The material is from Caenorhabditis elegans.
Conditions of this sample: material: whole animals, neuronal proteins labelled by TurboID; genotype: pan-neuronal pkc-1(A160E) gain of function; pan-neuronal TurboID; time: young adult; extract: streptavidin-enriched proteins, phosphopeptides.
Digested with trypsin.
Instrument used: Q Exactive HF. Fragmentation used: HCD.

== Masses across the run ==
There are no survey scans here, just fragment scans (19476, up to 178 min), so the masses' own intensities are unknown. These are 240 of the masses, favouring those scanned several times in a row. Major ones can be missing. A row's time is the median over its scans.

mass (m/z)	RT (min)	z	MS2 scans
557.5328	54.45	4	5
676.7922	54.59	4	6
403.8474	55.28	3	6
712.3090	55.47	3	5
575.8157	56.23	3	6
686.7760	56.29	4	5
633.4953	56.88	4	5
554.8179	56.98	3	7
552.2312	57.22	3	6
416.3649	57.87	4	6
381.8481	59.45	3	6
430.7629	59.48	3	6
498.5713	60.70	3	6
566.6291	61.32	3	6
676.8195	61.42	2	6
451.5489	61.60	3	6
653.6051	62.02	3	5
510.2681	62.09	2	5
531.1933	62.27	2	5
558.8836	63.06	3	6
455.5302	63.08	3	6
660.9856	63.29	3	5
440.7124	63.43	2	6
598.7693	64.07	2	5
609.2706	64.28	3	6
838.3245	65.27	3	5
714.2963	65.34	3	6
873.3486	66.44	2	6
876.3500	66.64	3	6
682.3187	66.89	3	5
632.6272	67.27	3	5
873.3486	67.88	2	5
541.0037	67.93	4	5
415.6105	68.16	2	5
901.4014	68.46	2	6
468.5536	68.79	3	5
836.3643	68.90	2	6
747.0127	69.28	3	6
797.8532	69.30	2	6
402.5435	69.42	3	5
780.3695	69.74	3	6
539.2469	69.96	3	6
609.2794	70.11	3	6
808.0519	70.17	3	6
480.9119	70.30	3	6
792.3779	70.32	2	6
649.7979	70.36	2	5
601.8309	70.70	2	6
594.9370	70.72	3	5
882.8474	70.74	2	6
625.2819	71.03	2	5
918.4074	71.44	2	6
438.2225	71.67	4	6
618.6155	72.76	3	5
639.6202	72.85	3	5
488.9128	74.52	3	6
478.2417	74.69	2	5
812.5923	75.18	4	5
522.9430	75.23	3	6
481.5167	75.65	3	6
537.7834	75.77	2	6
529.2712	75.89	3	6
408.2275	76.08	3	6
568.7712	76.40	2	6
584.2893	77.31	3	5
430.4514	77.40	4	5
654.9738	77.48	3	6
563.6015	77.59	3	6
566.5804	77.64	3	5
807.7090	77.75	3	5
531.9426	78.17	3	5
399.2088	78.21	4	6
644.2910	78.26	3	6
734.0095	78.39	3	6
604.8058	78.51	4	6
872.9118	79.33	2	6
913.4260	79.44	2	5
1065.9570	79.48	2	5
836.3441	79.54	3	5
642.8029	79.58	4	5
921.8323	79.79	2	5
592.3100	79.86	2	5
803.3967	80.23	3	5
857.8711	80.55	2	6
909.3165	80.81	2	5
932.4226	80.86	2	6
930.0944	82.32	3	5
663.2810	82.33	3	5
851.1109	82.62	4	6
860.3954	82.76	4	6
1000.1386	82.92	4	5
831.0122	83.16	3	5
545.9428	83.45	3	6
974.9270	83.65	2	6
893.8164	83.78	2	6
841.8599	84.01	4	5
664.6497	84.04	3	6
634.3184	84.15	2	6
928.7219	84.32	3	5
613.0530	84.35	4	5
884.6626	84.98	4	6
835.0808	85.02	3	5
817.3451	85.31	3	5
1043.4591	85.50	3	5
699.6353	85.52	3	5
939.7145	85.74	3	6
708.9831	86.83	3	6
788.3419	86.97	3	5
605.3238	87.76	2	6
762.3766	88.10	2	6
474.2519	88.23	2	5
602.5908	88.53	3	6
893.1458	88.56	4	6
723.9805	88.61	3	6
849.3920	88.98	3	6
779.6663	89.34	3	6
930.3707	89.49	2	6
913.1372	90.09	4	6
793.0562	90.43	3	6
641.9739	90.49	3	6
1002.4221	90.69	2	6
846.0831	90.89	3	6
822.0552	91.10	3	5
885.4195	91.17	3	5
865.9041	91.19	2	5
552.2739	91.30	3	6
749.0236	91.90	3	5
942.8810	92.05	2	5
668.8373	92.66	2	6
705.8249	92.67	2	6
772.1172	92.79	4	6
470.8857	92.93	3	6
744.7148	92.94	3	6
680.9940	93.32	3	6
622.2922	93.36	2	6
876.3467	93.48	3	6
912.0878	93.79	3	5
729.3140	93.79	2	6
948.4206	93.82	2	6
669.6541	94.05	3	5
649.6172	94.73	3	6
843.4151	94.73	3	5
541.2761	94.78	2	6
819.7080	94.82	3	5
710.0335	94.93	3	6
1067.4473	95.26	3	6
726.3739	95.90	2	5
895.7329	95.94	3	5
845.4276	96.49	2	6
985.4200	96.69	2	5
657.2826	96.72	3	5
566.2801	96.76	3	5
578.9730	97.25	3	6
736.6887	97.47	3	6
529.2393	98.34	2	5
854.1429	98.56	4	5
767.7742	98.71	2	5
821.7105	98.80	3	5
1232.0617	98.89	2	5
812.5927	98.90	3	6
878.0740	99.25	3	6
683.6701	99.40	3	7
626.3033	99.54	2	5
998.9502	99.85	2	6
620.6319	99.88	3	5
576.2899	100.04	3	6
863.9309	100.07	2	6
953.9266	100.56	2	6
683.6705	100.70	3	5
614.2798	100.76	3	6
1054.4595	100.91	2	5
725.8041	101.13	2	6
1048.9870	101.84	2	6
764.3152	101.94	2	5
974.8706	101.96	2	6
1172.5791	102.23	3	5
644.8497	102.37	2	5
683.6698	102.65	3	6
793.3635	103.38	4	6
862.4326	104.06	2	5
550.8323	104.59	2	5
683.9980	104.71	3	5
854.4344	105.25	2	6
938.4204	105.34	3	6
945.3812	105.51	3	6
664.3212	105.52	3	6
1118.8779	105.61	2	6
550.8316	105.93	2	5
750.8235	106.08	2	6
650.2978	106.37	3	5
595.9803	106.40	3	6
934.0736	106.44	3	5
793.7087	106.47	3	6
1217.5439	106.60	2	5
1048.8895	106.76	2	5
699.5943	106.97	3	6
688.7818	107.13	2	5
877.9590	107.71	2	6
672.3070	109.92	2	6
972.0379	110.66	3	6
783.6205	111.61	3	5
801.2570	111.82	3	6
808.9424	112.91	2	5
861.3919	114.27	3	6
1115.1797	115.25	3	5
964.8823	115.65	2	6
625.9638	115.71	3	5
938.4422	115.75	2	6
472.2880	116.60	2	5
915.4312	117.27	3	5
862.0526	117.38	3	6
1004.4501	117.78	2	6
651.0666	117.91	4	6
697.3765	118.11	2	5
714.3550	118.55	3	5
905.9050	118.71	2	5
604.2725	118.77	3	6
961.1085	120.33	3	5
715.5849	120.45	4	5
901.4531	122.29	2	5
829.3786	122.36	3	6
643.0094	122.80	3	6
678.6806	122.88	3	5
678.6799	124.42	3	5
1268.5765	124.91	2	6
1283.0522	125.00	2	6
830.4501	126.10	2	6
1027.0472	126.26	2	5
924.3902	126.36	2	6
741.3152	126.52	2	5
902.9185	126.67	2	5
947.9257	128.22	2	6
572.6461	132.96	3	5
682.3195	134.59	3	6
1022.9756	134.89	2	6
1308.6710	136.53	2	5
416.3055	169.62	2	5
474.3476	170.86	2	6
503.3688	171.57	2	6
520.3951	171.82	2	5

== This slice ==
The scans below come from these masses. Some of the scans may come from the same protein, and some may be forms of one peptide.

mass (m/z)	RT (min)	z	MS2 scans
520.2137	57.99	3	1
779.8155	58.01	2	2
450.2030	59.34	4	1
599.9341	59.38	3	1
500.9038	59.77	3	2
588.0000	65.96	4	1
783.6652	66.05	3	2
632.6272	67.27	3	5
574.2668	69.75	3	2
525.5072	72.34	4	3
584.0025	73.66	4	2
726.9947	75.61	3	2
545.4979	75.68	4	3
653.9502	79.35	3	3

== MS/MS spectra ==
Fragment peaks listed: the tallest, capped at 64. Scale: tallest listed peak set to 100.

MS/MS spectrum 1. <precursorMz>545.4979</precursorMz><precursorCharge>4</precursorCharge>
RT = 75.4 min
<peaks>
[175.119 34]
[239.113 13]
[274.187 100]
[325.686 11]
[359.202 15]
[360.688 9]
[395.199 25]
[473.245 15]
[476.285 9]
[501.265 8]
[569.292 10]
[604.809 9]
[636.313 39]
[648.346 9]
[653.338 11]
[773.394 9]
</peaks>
Interpretation: HTTVGS[+79.9663]IPAHS[+79.9663]TGRLDDVR (speculative); else HTT[+79.9663]VGSIPAHS[+79.9663]TGRLDDVR (speculative); else HTTVGS[+79.9663]IPAHST[+79.9663]GRLDDVR (speculative); else HTT[+79.9663]VGSIPAHST[+79.9663]GRLDDVR (speculative)
Too few site-determining ions to place the modification firmly.
Matched peaks (top candidate): 175.119 -> y1, 239.113 -> b2, 274.187 -> y2, 569.292 -> y10-98^2, 604.809 -> y11-98^2, 653.338 -> y12-98^2

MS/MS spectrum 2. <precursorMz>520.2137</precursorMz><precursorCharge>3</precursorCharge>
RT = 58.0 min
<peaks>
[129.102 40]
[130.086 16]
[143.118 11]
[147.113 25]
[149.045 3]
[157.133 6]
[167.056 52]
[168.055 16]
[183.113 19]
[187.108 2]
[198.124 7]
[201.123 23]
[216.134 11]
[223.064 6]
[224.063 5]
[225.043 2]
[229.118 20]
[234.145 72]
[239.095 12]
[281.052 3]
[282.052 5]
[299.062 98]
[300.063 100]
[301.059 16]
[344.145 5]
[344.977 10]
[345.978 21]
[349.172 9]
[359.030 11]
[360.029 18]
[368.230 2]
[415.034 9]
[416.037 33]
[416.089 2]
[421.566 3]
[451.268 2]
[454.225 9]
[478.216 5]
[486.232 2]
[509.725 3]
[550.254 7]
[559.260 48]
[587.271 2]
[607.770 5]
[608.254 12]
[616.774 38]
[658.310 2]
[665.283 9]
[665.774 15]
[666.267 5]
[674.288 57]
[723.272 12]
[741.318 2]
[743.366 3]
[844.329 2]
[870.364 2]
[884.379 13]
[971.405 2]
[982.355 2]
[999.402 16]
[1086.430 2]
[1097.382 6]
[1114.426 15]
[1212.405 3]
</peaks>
Interpretation: LDDVREGS[+79.9663]EEDSK (firm)
Matched peaks: 129.102 -> y1-18, 130.086 -> y1-17, 147.113 -> y1, 201.123 -> a2, 216.134 -> y2-18, 229.118 -> b2, 234.145 -> y2, 344.145 -> b3, 349.172 -> y3, 478.216 -> y4, 486.232 -> internal DDVR, 509.725 -> y9-98^2, 559.260 -> y10-98^2, 608.254 -> y10^2, 616.774 -> y11-98^2, 674.288 -> y12-98^2, 723.272 -> y12^2

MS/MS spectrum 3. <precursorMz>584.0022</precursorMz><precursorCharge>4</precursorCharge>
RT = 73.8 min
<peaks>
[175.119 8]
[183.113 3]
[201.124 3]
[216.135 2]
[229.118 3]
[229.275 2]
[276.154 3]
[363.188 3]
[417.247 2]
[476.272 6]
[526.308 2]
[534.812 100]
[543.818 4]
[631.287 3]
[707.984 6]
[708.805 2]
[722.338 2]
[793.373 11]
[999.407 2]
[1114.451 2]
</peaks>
Interpretation: LDDVREGS[+79.9663]EEDSKAMDISEK (tentative); else LDDVREGSEEDS[+79.9663]KAMDISEK (tentative)
Too few site-determining ions to place the modification firmly.
Matched peaks (top candidate): 201.124 -> a2, 229.118 -> b2, 276.154 -> y2, 363.188 -> y3, 476.272 -> y4, 722.338 -> y6, 793.373 -> y7

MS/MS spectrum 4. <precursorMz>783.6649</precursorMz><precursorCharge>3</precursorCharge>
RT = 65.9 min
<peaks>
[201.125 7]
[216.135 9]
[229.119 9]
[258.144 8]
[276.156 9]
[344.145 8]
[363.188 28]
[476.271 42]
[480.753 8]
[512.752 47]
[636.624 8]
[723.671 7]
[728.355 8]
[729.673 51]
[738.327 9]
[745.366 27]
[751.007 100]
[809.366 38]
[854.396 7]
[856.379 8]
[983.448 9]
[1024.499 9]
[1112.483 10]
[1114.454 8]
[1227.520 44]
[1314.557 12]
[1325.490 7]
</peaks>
Against scan 2, this peptide measures about 790.35 Da heavier. The peaks in common include that scan's b2 and b3. Shifted by that mass: that scan's y2 to 1024.499 (y9 here).
Interpretation: LDDVREGS[+79.9663]EEDSKAM[+15.9949]DISEK (firm)
Matched peaks: 201.125 -> a2, 216.135 -> internal SK, 229.119 -> b2, 258.144 -> y2-18, 276.156 -> y2, 344.145 -> b3, 363.188 -> y3, 476.271 -> y4, 480.753 -> y9-64^2, 512.752 -> y9^2, 728.355 -> b6, 738.327 -> y6, 751.007 -> parent-98^3, 809.366 -> y7, 854.396 -> b8-98, 983.448 -> b9-98, 1024.499 -> y9, 1112.483 -> b10-98, 1227.520 -> b11-98, 1314.557 -> b12-98, 1325.490 -> b11

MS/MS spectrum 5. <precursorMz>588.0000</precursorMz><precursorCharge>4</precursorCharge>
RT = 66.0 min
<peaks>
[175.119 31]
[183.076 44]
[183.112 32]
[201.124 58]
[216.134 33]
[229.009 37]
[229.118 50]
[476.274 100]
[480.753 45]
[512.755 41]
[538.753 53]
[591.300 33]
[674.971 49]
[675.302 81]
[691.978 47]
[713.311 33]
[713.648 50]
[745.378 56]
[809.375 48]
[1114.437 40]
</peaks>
The same neutral mass as scan 4, at another charge and at about the same time. Shared peaks include scan 4's b2, y4, y7 and y9^2.
Interpretation: LDDVREGS[+79.9663]EEDSKAM[+15.9949]DISEK (good)
Matched peaks: 201.124 -> a2, 229.118 -> b2, 476.274 -> y4, 480.753 -> y9-64^2, 512.755 -> y9^2, 591.300 -> y5, 745.378 -> y7-64, 809.375 -> y7

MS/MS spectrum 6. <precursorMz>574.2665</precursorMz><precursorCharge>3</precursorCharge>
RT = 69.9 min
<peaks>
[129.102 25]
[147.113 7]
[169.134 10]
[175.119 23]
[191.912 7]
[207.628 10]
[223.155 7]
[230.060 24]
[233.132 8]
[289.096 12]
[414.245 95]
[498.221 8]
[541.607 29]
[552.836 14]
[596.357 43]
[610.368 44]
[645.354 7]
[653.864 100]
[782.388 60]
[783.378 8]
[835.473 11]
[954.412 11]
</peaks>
Interpretation: S[+79.9663]SC[+57.0215]DSLRPQPVPAAR (tentative); else SS[+79.9663]C[+57.0215]DSLRPQPVPAAR (tentative)
Too few site-determining ions to place the modification firmly.
Matched peaks (top candidate): 175.119 -> y1, 207.628 -> y4^2, 414.245 -> y4, 541.607 -> parent-98^3, 552.836 -> y10^2, 596.357 -> y11^2, 610.368 -> y6, 645.354 -> y12-17^2, 653.864 -> y12^2, 835.473 -> y8

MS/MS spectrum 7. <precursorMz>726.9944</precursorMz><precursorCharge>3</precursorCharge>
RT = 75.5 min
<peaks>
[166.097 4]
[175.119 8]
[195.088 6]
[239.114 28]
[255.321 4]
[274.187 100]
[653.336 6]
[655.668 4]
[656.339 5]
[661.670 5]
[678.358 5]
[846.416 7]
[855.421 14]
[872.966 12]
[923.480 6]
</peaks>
Interpretation: HTTVGS[+79.9663]IPAHS[+79.9663]TGRLDDVR (speculative); else HTT[+79.9663]VGSIPAHS[+79.9663]TGRLDDVR (speculative); else HTTVGS[+79.9663]IPAHST[+79.9663]GRLDDVR (speculative); else HTT[+79.9663]VGSIPAHST[+79.9663]GRLDDVR (speculative)
Too few site-determining ions to place the modification firmly.
Matched peaks (top candidate): 175.119 -> y1, 239.114 -> b2, 274.187 -> y2, 653.336 -> y12-98^2, 678.358 -> b7-98

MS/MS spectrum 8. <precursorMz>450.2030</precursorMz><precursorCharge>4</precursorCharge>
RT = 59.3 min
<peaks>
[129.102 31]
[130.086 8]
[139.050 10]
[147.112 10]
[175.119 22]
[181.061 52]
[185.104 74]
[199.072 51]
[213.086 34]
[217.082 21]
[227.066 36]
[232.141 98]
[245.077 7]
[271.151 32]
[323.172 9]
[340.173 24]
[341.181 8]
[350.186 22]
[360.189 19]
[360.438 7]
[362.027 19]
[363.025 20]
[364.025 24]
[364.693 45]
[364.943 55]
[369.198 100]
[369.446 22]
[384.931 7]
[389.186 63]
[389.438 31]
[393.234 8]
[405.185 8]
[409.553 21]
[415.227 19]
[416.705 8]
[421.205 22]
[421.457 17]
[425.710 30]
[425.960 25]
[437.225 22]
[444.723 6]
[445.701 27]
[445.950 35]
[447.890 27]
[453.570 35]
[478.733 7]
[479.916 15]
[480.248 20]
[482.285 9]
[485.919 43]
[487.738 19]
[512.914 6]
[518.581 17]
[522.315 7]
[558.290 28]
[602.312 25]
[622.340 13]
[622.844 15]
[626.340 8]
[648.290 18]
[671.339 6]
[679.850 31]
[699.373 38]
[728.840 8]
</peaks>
Interpretation: EDPDKYRS[+79.9663]TGSLHGR (tentative); else EDPDKYRST[+79.9663]GSLHGR (tentative); else EDPDKYRSTGS[+79.9663]LHGR (speculative)
Too few site-determining ions to place the modification firmly.
Matched peaks (top candidate): 175.119 -> y1, 185.104 -> y3^2, 217.082 -> a2, 227.066 -> b2-18, 232.141 -> y2, 245.077 -> b2, 341.181 -> internal PDK, 369.198 -> y3, 389.186 -> y13^4, 389.438 -> y13^4 isotope, 405.185 -> y10^3, 425.710 -> parent-98^4, 425.960 -> parent-98^4 isotope, 445.701 -> parent-18^4, 445.950 -> parent-17^4, 447.890 -> y11^3, 482.285 -> y4, 518.581 -> y13^3, 558.290 -> y10-98^2, 622.340 -> y11-98^2, 622.844 -> y11-98^2 isotope, 626.340 -> y6, 679.850 -> y12-98^2, 728.840 -> y12^2

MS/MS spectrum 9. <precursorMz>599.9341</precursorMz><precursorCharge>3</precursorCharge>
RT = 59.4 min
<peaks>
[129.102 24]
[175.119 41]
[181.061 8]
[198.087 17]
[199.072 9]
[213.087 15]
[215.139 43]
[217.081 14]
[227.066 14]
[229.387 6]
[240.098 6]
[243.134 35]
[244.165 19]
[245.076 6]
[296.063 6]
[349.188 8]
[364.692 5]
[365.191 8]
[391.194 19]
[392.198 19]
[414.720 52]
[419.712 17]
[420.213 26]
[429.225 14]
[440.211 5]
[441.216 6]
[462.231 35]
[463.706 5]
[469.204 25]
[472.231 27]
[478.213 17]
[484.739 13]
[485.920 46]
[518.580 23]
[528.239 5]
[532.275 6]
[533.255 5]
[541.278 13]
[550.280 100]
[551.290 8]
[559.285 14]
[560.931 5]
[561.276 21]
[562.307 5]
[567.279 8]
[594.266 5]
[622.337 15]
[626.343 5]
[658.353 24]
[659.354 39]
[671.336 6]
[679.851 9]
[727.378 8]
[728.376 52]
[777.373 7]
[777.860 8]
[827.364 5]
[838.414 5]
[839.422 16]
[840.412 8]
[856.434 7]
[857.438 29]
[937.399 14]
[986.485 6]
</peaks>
Interpretation: EDPDKYRS[+79.9663]TGSLHGR (fair); else EDPDKYRST[+79.9663]GSLHGR (speculative)
Too few site-determining ions to place the modification firmly.
Matched peaks (top candidate): 175.119 -> y1, 217.081 -> a2, 227.066 -> b2-18, 245.076 -> b2, 518.580 -> y13^3, 567.279 -> parent-98^3, 594.266 -> parent-17^3, 622.337 -> y11-98^2, 626.343 -> y6, 671.336 -> y11^2, 679.851 -> y12-98^2, 727.378 -> y7, 728.376 -> y13-98^2, 777.373 -> y13^2

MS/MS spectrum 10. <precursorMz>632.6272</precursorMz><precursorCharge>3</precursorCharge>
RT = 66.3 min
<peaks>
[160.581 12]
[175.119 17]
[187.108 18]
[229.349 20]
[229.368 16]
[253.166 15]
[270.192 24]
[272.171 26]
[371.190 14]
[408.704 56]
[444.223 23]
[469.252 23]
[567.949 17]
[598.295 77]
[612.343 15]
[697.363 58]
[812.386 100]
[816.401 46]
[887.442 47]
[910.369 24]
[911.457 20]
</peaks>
Interpretation: IRPASSM[+15.9949]GAVDVES[+79.9663]QPR (firm)
Matched peaks: 175.119 -> y1, 253.166 -> b2-17, 270.192 -> b2, 272.171 -> y2, 371.190 -> b7-18^2, 408.704 -> b8^2, 444.223 -> b9^2, 469.252 -> y4-98, 598.295 -> y5-98, 612.343 -> b6, 697.363 -> y6-98, 812.386 -> y7-98, 816.401 -> b8, 887.442 -> b9, 910.369 -> y7, 911.457 -> y8-98

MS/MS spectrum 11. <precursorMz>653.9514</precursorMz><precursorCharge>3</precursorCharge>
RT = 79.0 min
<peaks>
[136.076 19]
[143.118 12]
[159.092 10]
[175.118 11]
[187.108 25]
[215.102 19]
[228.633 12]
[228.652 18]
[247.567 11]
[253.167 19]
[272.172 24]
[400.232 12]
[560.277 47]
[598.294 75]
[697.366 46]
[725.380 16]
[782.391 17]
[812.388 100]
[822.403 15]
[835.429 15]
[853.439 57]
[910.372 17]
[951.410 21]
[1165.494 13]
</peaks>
Relative to scan 10, the neutral mass is about 63.97 Da heavier. Recurring here: scan 10's y1, y2 and y7. Shifted by that mass: scan 10's b9 to 951.410.
Interpretation: IRPASS[+79.9663]MGAVDVES[+79.9663]QPR (tentative); else IRPAS[+79.9663]SMGAVDVES[+79.9663]QPR (tentative)
Too few site-determining ions to place the modification firmly.
Matched peaks (top candidate): 175.118 -> y1, 187.108 -> internal VD-28, 215.102 -> internal VD, 253.167 -> b2-17, 272.172 -> y2, 400.232 -> y3, 598.294 -> y5-98, 697.366 -> y6-98, 725.380 -> b7-98, 782.391 -> b8-98, 812.388 -> y7-98, 853.439 -> b9-98, 910.372 -> y7, 951.410 -> b9, 1165.494 -> b11

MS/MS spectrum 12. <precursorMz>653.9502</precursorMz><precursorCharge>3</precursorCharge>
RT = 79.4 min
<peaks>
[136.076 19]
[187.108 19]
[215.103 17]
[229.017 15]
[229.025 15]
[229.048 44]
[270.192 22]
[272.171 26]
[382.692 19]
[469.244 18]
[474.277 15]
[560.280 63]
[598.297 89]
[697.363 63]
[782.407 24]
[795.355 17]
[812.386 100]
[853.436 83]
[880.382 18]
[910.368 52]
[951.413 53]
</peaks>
Compared with scan 10, this peptide measures about 63.97 Da heavier. Recurring here: scan 10's b2, y2 and y7. Shifted by that mass: that scan's b8 to 880.382, b9 to 951.413.
Interpretation: IRPASS[+79.9663]MGAVDVES[+79.9663]QPR (tentative); else IRPAS[+79.9663]SMGAVDVES[+79.9663]QPR (tentative)
Too few site-determining ions to place the modification firmly.
Matched peaks (top candidate): 187.108 -> internal VD-28, 215.103 -> internal VD, 270.192 -> b2, 272.171 -> y2, 469.244 -> y4-98, 598.297 -> y5-98, 697.363 -> y6-98, 782.407 -> b8-98, 812.386 -> y7-98, 853.436 -> b9-98, 880.382 -> b8, 910.368 -> y7, 951.413 -> b9

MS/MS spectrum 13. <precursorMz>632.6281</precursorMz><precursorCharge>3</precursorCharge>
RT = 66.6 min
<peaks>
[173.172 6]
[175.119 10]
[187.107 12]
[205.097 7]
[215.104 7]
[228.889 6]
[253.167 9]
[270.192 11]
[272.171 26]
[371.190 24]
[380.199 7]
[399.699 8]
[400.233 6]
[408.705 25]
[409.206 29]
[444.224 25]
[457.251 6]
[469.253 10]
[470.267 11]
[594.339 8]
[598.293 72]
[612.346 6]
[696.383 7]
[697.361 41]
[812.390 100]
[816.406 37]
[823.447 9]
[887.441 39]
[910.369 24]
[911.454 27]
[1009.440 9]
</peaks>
Same precursor as scan 10 and at about the same time. Shared peaks include that scan's b6, b8, b8^2, b9, b9^2, y1, y2 and y7.
Interpretation: IRPASSM[+15.9949]GAVDVES[+79.9663]QPR (firm)
Matched peaks: 175.119 -> y1, 187.107 -> internal VD-28, 215.104 -> internal VD, 253.167 -> b2-17, 270.192 -> b2, 272.171 -> y2, 371.190 -> b7-18^2, 380.199 -> b7^2, 399.699 -> b8-18^2, 400.233 -> y3, 408.705 -> b8^2, 444.224 -> b9^2, 469.253 -> y4-98, 594.339 -> b6-18, 598.293 -> y5-98, 612.346 -> b6, 697.361 -> y6-98, 812.390 -> y7-98, 816.406 -> b8, 823.447 -> b9-64, 887.441 -> b9, 910.369 -> y7, 911.454 -> y8-98, 1009.440 -> y8

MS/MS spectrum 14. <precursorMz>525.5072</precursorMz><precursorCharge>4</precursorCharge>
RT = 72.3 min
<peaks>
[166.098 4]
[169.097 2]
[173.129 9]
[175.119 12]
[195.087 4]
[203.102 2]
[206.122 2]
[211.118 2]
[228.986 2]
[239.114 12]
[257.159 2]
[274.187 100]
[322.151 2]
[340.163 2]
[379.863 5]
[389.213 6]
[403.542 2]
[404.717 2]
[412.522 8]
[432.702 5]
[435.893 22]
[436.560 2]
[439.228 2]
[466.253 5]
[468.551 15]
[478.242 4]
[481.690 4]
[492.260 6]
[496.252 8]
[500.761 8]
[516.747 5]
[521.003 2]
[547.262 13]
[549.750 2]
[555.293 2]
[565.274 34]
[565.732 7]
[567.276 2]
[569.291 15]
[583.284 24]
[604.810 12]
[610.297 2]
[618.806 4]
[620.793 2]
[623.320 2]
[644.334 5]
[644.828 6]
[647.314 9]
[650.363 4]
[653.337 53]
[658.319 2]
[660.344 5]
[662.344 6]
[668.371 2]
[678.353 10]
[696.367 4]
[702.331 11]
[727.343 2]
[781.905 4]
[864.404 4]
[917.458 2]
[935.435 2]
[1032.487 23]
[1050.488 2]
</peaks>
Interpretation: HTTVGSIPAHS[+79.9663]TGRLDDVR (good); else HTTVGSIPAHST[+79.9663]GRLDDVR (speculative)
Too few site-determining ions to place the modification firmly.
Matched peaks (top candidate): 169.097 -> internal PA, 175.119 -> y1, 203.102 -> internal TT, 211.118 -> a2, 239.114 -> b2, 257.159 -> y2-17, 274.187 -> y2, 322.151 -> b3-18, 340.163 -> b3, 389.213 -> y3, 412.522 -> y10^3, 439.228 -> b4, 466.253 -> y8^2, 468.551 -> y12^3, 478.242 -> b5-18, 492.260 -> b10-18^2, 496.252 -> b5, 500.761 -> y9-98^2, 521.003 -> parent-18^4, 549.750 -> y9^2, 555.293 -> a6, 565.274 -> b6-18, 569.291 -> y10-98^2, 583.284 -> b6, 604.810 -> y11-98^2, 653.337 -> y12-98^2, 668.371 -> a7, 678.353 -> b7-18, 696.367 -> b7, 702.331 -> y12^2, 781.905 -> y15-98^2

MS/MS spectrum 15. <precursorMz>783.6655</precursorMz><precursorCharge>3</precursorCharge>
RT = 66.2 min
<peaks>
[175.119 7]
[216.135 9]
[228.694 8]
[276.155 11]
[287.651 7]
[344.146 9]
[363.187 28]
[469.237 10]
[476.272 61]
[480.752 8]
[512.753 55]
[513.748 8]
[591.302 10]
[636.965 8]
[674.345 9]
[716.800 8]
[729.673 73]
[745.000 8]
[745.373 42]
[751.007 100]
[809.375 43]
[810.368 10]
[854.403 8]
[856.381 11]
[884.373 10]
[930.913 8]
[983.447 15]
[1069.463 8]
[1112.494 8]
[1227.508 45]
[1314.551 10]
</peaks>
Same precursor as scan 4 and at about the same time. Recurring here: scan 4's b3, y2, y3, y4, y7 and y9^2.
Interpretation: LDDVREGS[+79.9663]EEDSKAM[+15.9949]DISEK (firm)
Matched peaks: 216.135 -> internal SK, 276.155 -> y2, 344.146 -> b3, 363.187 -> y3, 469.237 -> y8^2, 476.272 -> y4, 480.752 -> y9-64^2, 512.753 -> y9^2, 591.302 -> y5, 745.373 -> y7-64, 751.007 -> parent-98^3, 809.375 -> y7, 854.403 -> b8-98, 983.447 -> b9-98, 1069.463 -> y19-98^2, 1112.494 -> b10-98, 1227.508 -> b11-98, 1314.551 -> b12-98

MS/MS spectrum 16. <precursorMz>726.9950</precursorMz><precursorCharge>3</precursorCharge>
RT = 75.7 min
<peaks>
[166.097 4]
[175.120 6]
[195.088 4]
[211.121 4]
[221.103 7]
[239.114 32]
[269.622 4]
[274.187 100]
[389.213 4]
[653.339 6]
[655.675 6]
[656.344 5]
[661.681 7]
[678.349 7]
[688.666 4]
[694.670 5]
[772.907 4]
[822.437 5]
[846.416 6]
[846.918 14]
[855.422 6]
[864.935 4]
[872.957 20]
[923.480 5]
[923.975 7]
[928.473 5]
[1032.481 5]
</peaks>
Interpretation: HTTVGS[+79.9663]IPAHS[+79.9663]TGRLDDVR (speculative); else HTT[+79.9663]VGSIPAHS[+79.9663]TGRLDDVR (speculative); else HTTVGS[+79.9663]IPAHST[+79.9663]GRLDDVR (speculative); else HTT[+79.9663]VGSIPAHST[+79.9663]GRLDDVR (speculative)
Too few site-determining ions to place the modification firmly.
Matched peaks (top candidate): 175.120 -> y1, 211.121 -> a2, 221.103 -> b2-18, 239.114 -> b2, 274.187 -> y2, 389.213 -> y3, 653.339 -> y12-98^2, 678.349 -> b7-98

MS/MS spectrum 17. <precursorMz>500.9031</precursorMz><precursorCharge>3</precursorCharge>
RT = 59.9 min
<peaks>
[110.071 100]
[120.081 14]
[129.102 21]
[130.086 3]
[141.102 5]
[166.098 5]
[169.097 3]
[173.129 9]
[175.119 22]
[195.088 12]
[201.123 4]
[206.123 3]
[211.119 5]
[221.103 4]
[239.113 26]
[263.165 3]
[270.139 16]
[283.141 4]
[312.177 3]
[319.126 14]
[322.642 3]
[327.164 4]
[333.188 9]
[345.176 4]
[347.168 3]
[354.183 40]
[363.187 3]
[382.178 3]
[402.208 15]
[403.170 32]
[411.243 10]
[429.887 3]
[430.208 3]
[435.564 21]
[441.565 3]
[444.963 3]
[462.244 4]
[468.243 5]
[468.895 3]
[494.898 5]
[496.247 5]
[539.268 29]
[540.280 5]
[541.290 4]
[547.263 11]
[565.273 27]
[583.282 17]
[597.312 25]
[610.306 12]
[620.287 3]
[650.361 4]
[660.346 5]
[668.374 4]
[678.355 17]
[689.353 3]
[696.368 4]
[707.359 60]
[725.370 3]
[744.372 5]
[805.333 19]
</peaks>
Compared with scan 14, this peptide measures about 598.31 Da lighter. Shared peaks include scan 14's b2, b5, b6, b7 and y1. Moved by the same mass, divided by the ion's charge: scan 14's y12^2 to 403.170 (y7^2 here).
Interpretation: HTTVGSIPAHS[+79.9663]TGR (firm)
Matched peaks: 110.071 -> H immonium, 141.102 -> internal PA-28, 169.097 -> internal PA, 173.129 -> internal TV-28, 175.119 -> y1, 201.123 -> internal TV, 211.119 -> a2, 221.103 -> b2-18, 239.113 -> b2, 270.139 -> y5-98^2, 283.141 -> b6-18^2, 319.126 -> y5^2, 333.188 -> y3, 345.176 -> internal TVGS, 354.183 -> y7-98^2, 402.208 -> y4-98, 403.170 -> y7^2, 468.243 -> parent-98^3, 494.898 -> parent-18^3, 496.247 -> b5, 539.268 -> y5-98, 565.273 -> b6-18, 583.282 -> b6, 610.306 -> y6-98, 668.374 -> a7, 678.355 -> b7-18, 696.368 -> b7, 707.359 -> y7-98, 805.333 -> y7

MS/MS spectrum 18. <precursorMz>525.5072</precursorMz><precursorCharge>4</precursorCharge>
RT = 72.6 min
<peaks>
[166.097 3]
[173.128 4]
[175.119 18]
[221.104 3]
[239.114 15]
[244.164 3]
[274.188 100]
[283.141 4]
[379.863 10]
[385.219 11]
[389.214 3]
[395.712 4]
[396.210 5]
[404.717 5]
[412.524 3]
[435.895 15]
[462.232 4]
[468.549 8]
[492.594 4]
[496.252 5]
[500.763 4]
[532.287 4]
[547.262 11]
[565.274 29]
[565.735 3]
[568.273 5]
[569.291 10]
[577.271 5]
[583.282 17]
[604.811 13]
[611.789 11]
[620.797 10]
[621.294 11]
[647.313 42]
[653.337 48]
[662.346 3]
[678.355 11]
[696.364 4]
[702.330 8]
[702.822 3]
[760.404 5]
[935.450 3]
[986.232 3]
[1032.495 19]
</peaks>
Same precursor as scan 14 and at about the same time. Shared peaks include scan 14's b6, b7, y1, y2, y3, y10^3, y12^2 and y12^3.
Interpretation: HTTVGSIPAHS[+79.9663]TGRLDDVR (fair); else HTTVGSIPAHST[+79.9663]GRLDDVR (speculative)
Too few site-determining ions to place the modification firmly.
Matched peaks (top candidate): 175.119 -> y1, 221.104 -> b2-18, 239.114 -> b2, 274.188 -> y2, 283.141 -> b6-18^2, 385.219 -> internal RLD, 389.214 -> y3, 412.524 -> y10^3, 468.549 -> y12^3, 496.252 -> b5, 500.763 -> y9-98^2, 565.274 -> b6-18, 569.291 -> y10-98^2, 583.282 -> b6, 604.811 -> y11-98^2, 653.337 -> y12-98^2, 678.355 -> b7-18, 696.364 -> b7, 702.330 -> y12^2

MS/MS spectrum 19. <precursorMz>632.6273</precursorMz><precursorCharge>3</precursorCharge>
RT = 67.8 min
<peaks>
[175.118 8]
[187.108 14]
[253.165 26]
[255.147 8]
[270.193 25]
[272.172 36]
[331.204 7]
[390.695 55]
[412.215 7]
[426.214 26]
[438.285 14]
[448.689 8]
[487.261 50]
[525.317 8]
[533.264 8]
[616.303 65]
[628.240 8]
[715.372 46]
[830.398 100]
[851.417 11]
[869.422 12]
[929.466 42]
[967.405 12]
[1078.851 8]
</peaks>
Same precursor as scan 10. A modification may sit on another residue here, which would move the fragments between the two sites. Recurring here: scan 10's b2, y1 and y2.
Interpretation: IRPASS[+79.9663]M[+15.9949]GAVDVESQPR (fair); else IRPAS[+79.9663]SM[+15.9949]GAVDVESQPR (speculative)
Too few site-determining ions to place the modification firmly.
Matched peaks (top candidate): 175.118 -> y1, 253.165 -> b2-17, 255.147 -> y2-17, 270.193 -> b2, 272.172 -> y2, 438.285 -> b4, 448.689 -> b8^2, 487.261 -> y4, 525.317 -> b5, 616.303 -> y5, 715.372 -> y6, 830.398 -> y7, 869.422 -> b9-98, 929.466 -> y8, 967.405 -> b9

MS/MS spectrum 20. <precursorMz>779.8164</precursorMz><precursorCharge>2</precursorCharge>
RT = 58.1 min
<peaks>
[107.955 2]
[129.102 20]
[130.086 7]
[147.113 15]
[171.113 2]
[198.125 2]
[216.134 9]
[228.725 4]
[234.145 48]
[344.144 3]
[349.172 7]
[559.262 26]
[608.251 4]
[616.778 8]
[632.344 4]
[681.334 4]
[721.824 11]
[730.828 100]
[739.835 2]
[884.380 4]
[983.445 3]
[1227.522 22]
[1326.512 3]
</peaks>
Same neutral mass as scan 2, in a different charge state and at about the same time. The peaks in common include scan 2's b3, y1, y2, y3 and y10^2.
Interpretation: LDDVREGS[+79.9663]EEDSK (firm)
Matched peaks: 129.102 -> y1-18, 130.086 -> y1-17, 147.113 -> y1, 216.134 -> y2-18, 234.145 -> y2, 344.144 -> b3, 349.172 -> y3, 559.262 -> y10-98^2, 608.251 -> y10^2, 616.778 -> y11-98^2, 730.828 -> parent-98^2, 983.445 -> b9-98, 1227.522 -> b11-98

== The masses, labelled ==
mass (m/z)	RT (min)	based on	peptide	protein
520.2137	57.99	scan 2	LDDVREGS[+79.9663]EEDSK	mct-6
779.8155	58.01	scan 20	LDDVREGS[+79.9663]EEDSK	mct-6
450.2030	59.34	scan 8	EDPDKYRS[+79.9663]TGSLHGR (site uncertain)	mct-6
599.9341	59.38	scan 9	EDPDKYRS[+79.9663]TGSLHGR (site uncertain)	mct-6
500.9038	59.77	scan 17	HTTVGSIPAHS[+79.9663]TGR	mct-6
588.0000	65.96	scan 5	LDDVREGS[+79.9663]EEDSKAM[+15.9949]DISEK	mct-6
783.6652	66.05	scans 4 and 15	LDDVREGS[+79.9663]EEDSKAM[+15.9949]DISEK	mct-6
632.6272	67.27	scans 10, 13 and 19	IRPASSM[+15.9949]GAVDVES[+79.9663]QPR	mct-6
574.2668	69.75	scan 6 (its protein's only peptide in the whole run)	S[+79.9663]SC[+57.0215]DSLRPQPVPAAR (site uncertain)	RSD-2 N-terminal domain-containing protein (O62256) (rests on one peptide)
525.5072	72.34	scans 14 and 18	HTTVGSIPAHS[+79.9663]TGRLDDVR (site uncertain)	mct-6
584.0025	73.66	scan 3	LDDVREGS[+79.9663]EEDSKAMDISEK (site uncertain)	mct-6
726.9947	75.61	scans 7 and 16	HTTVGS[+79.9663]IPAHS[+79.9663]TGRLDDVR (site uncertain)	mct-6
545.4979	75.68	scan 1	HTTVGS[+79.9663]IPAHS[+79.9663]TGRLDDVR (site uncertain)	mct-6
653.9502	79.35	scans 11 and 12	IRPASS[+79.9663]MGAVDVES[+79.9663]QPR (site uncertain)	mct-6

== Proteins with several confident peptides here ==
- Scans 1, 2, 3, 4, 5, 8, 9, 10, 11, 12, 13, 14, 15, 16, 17, 18, 19 and 20: 6 peptides of Major facilitator superfamily (MFS) profile domain-containing protein (mct-6, O17328). These scans cover residues 262-278 and 311-359 of its 594 residues. Scan 7 may belong here too.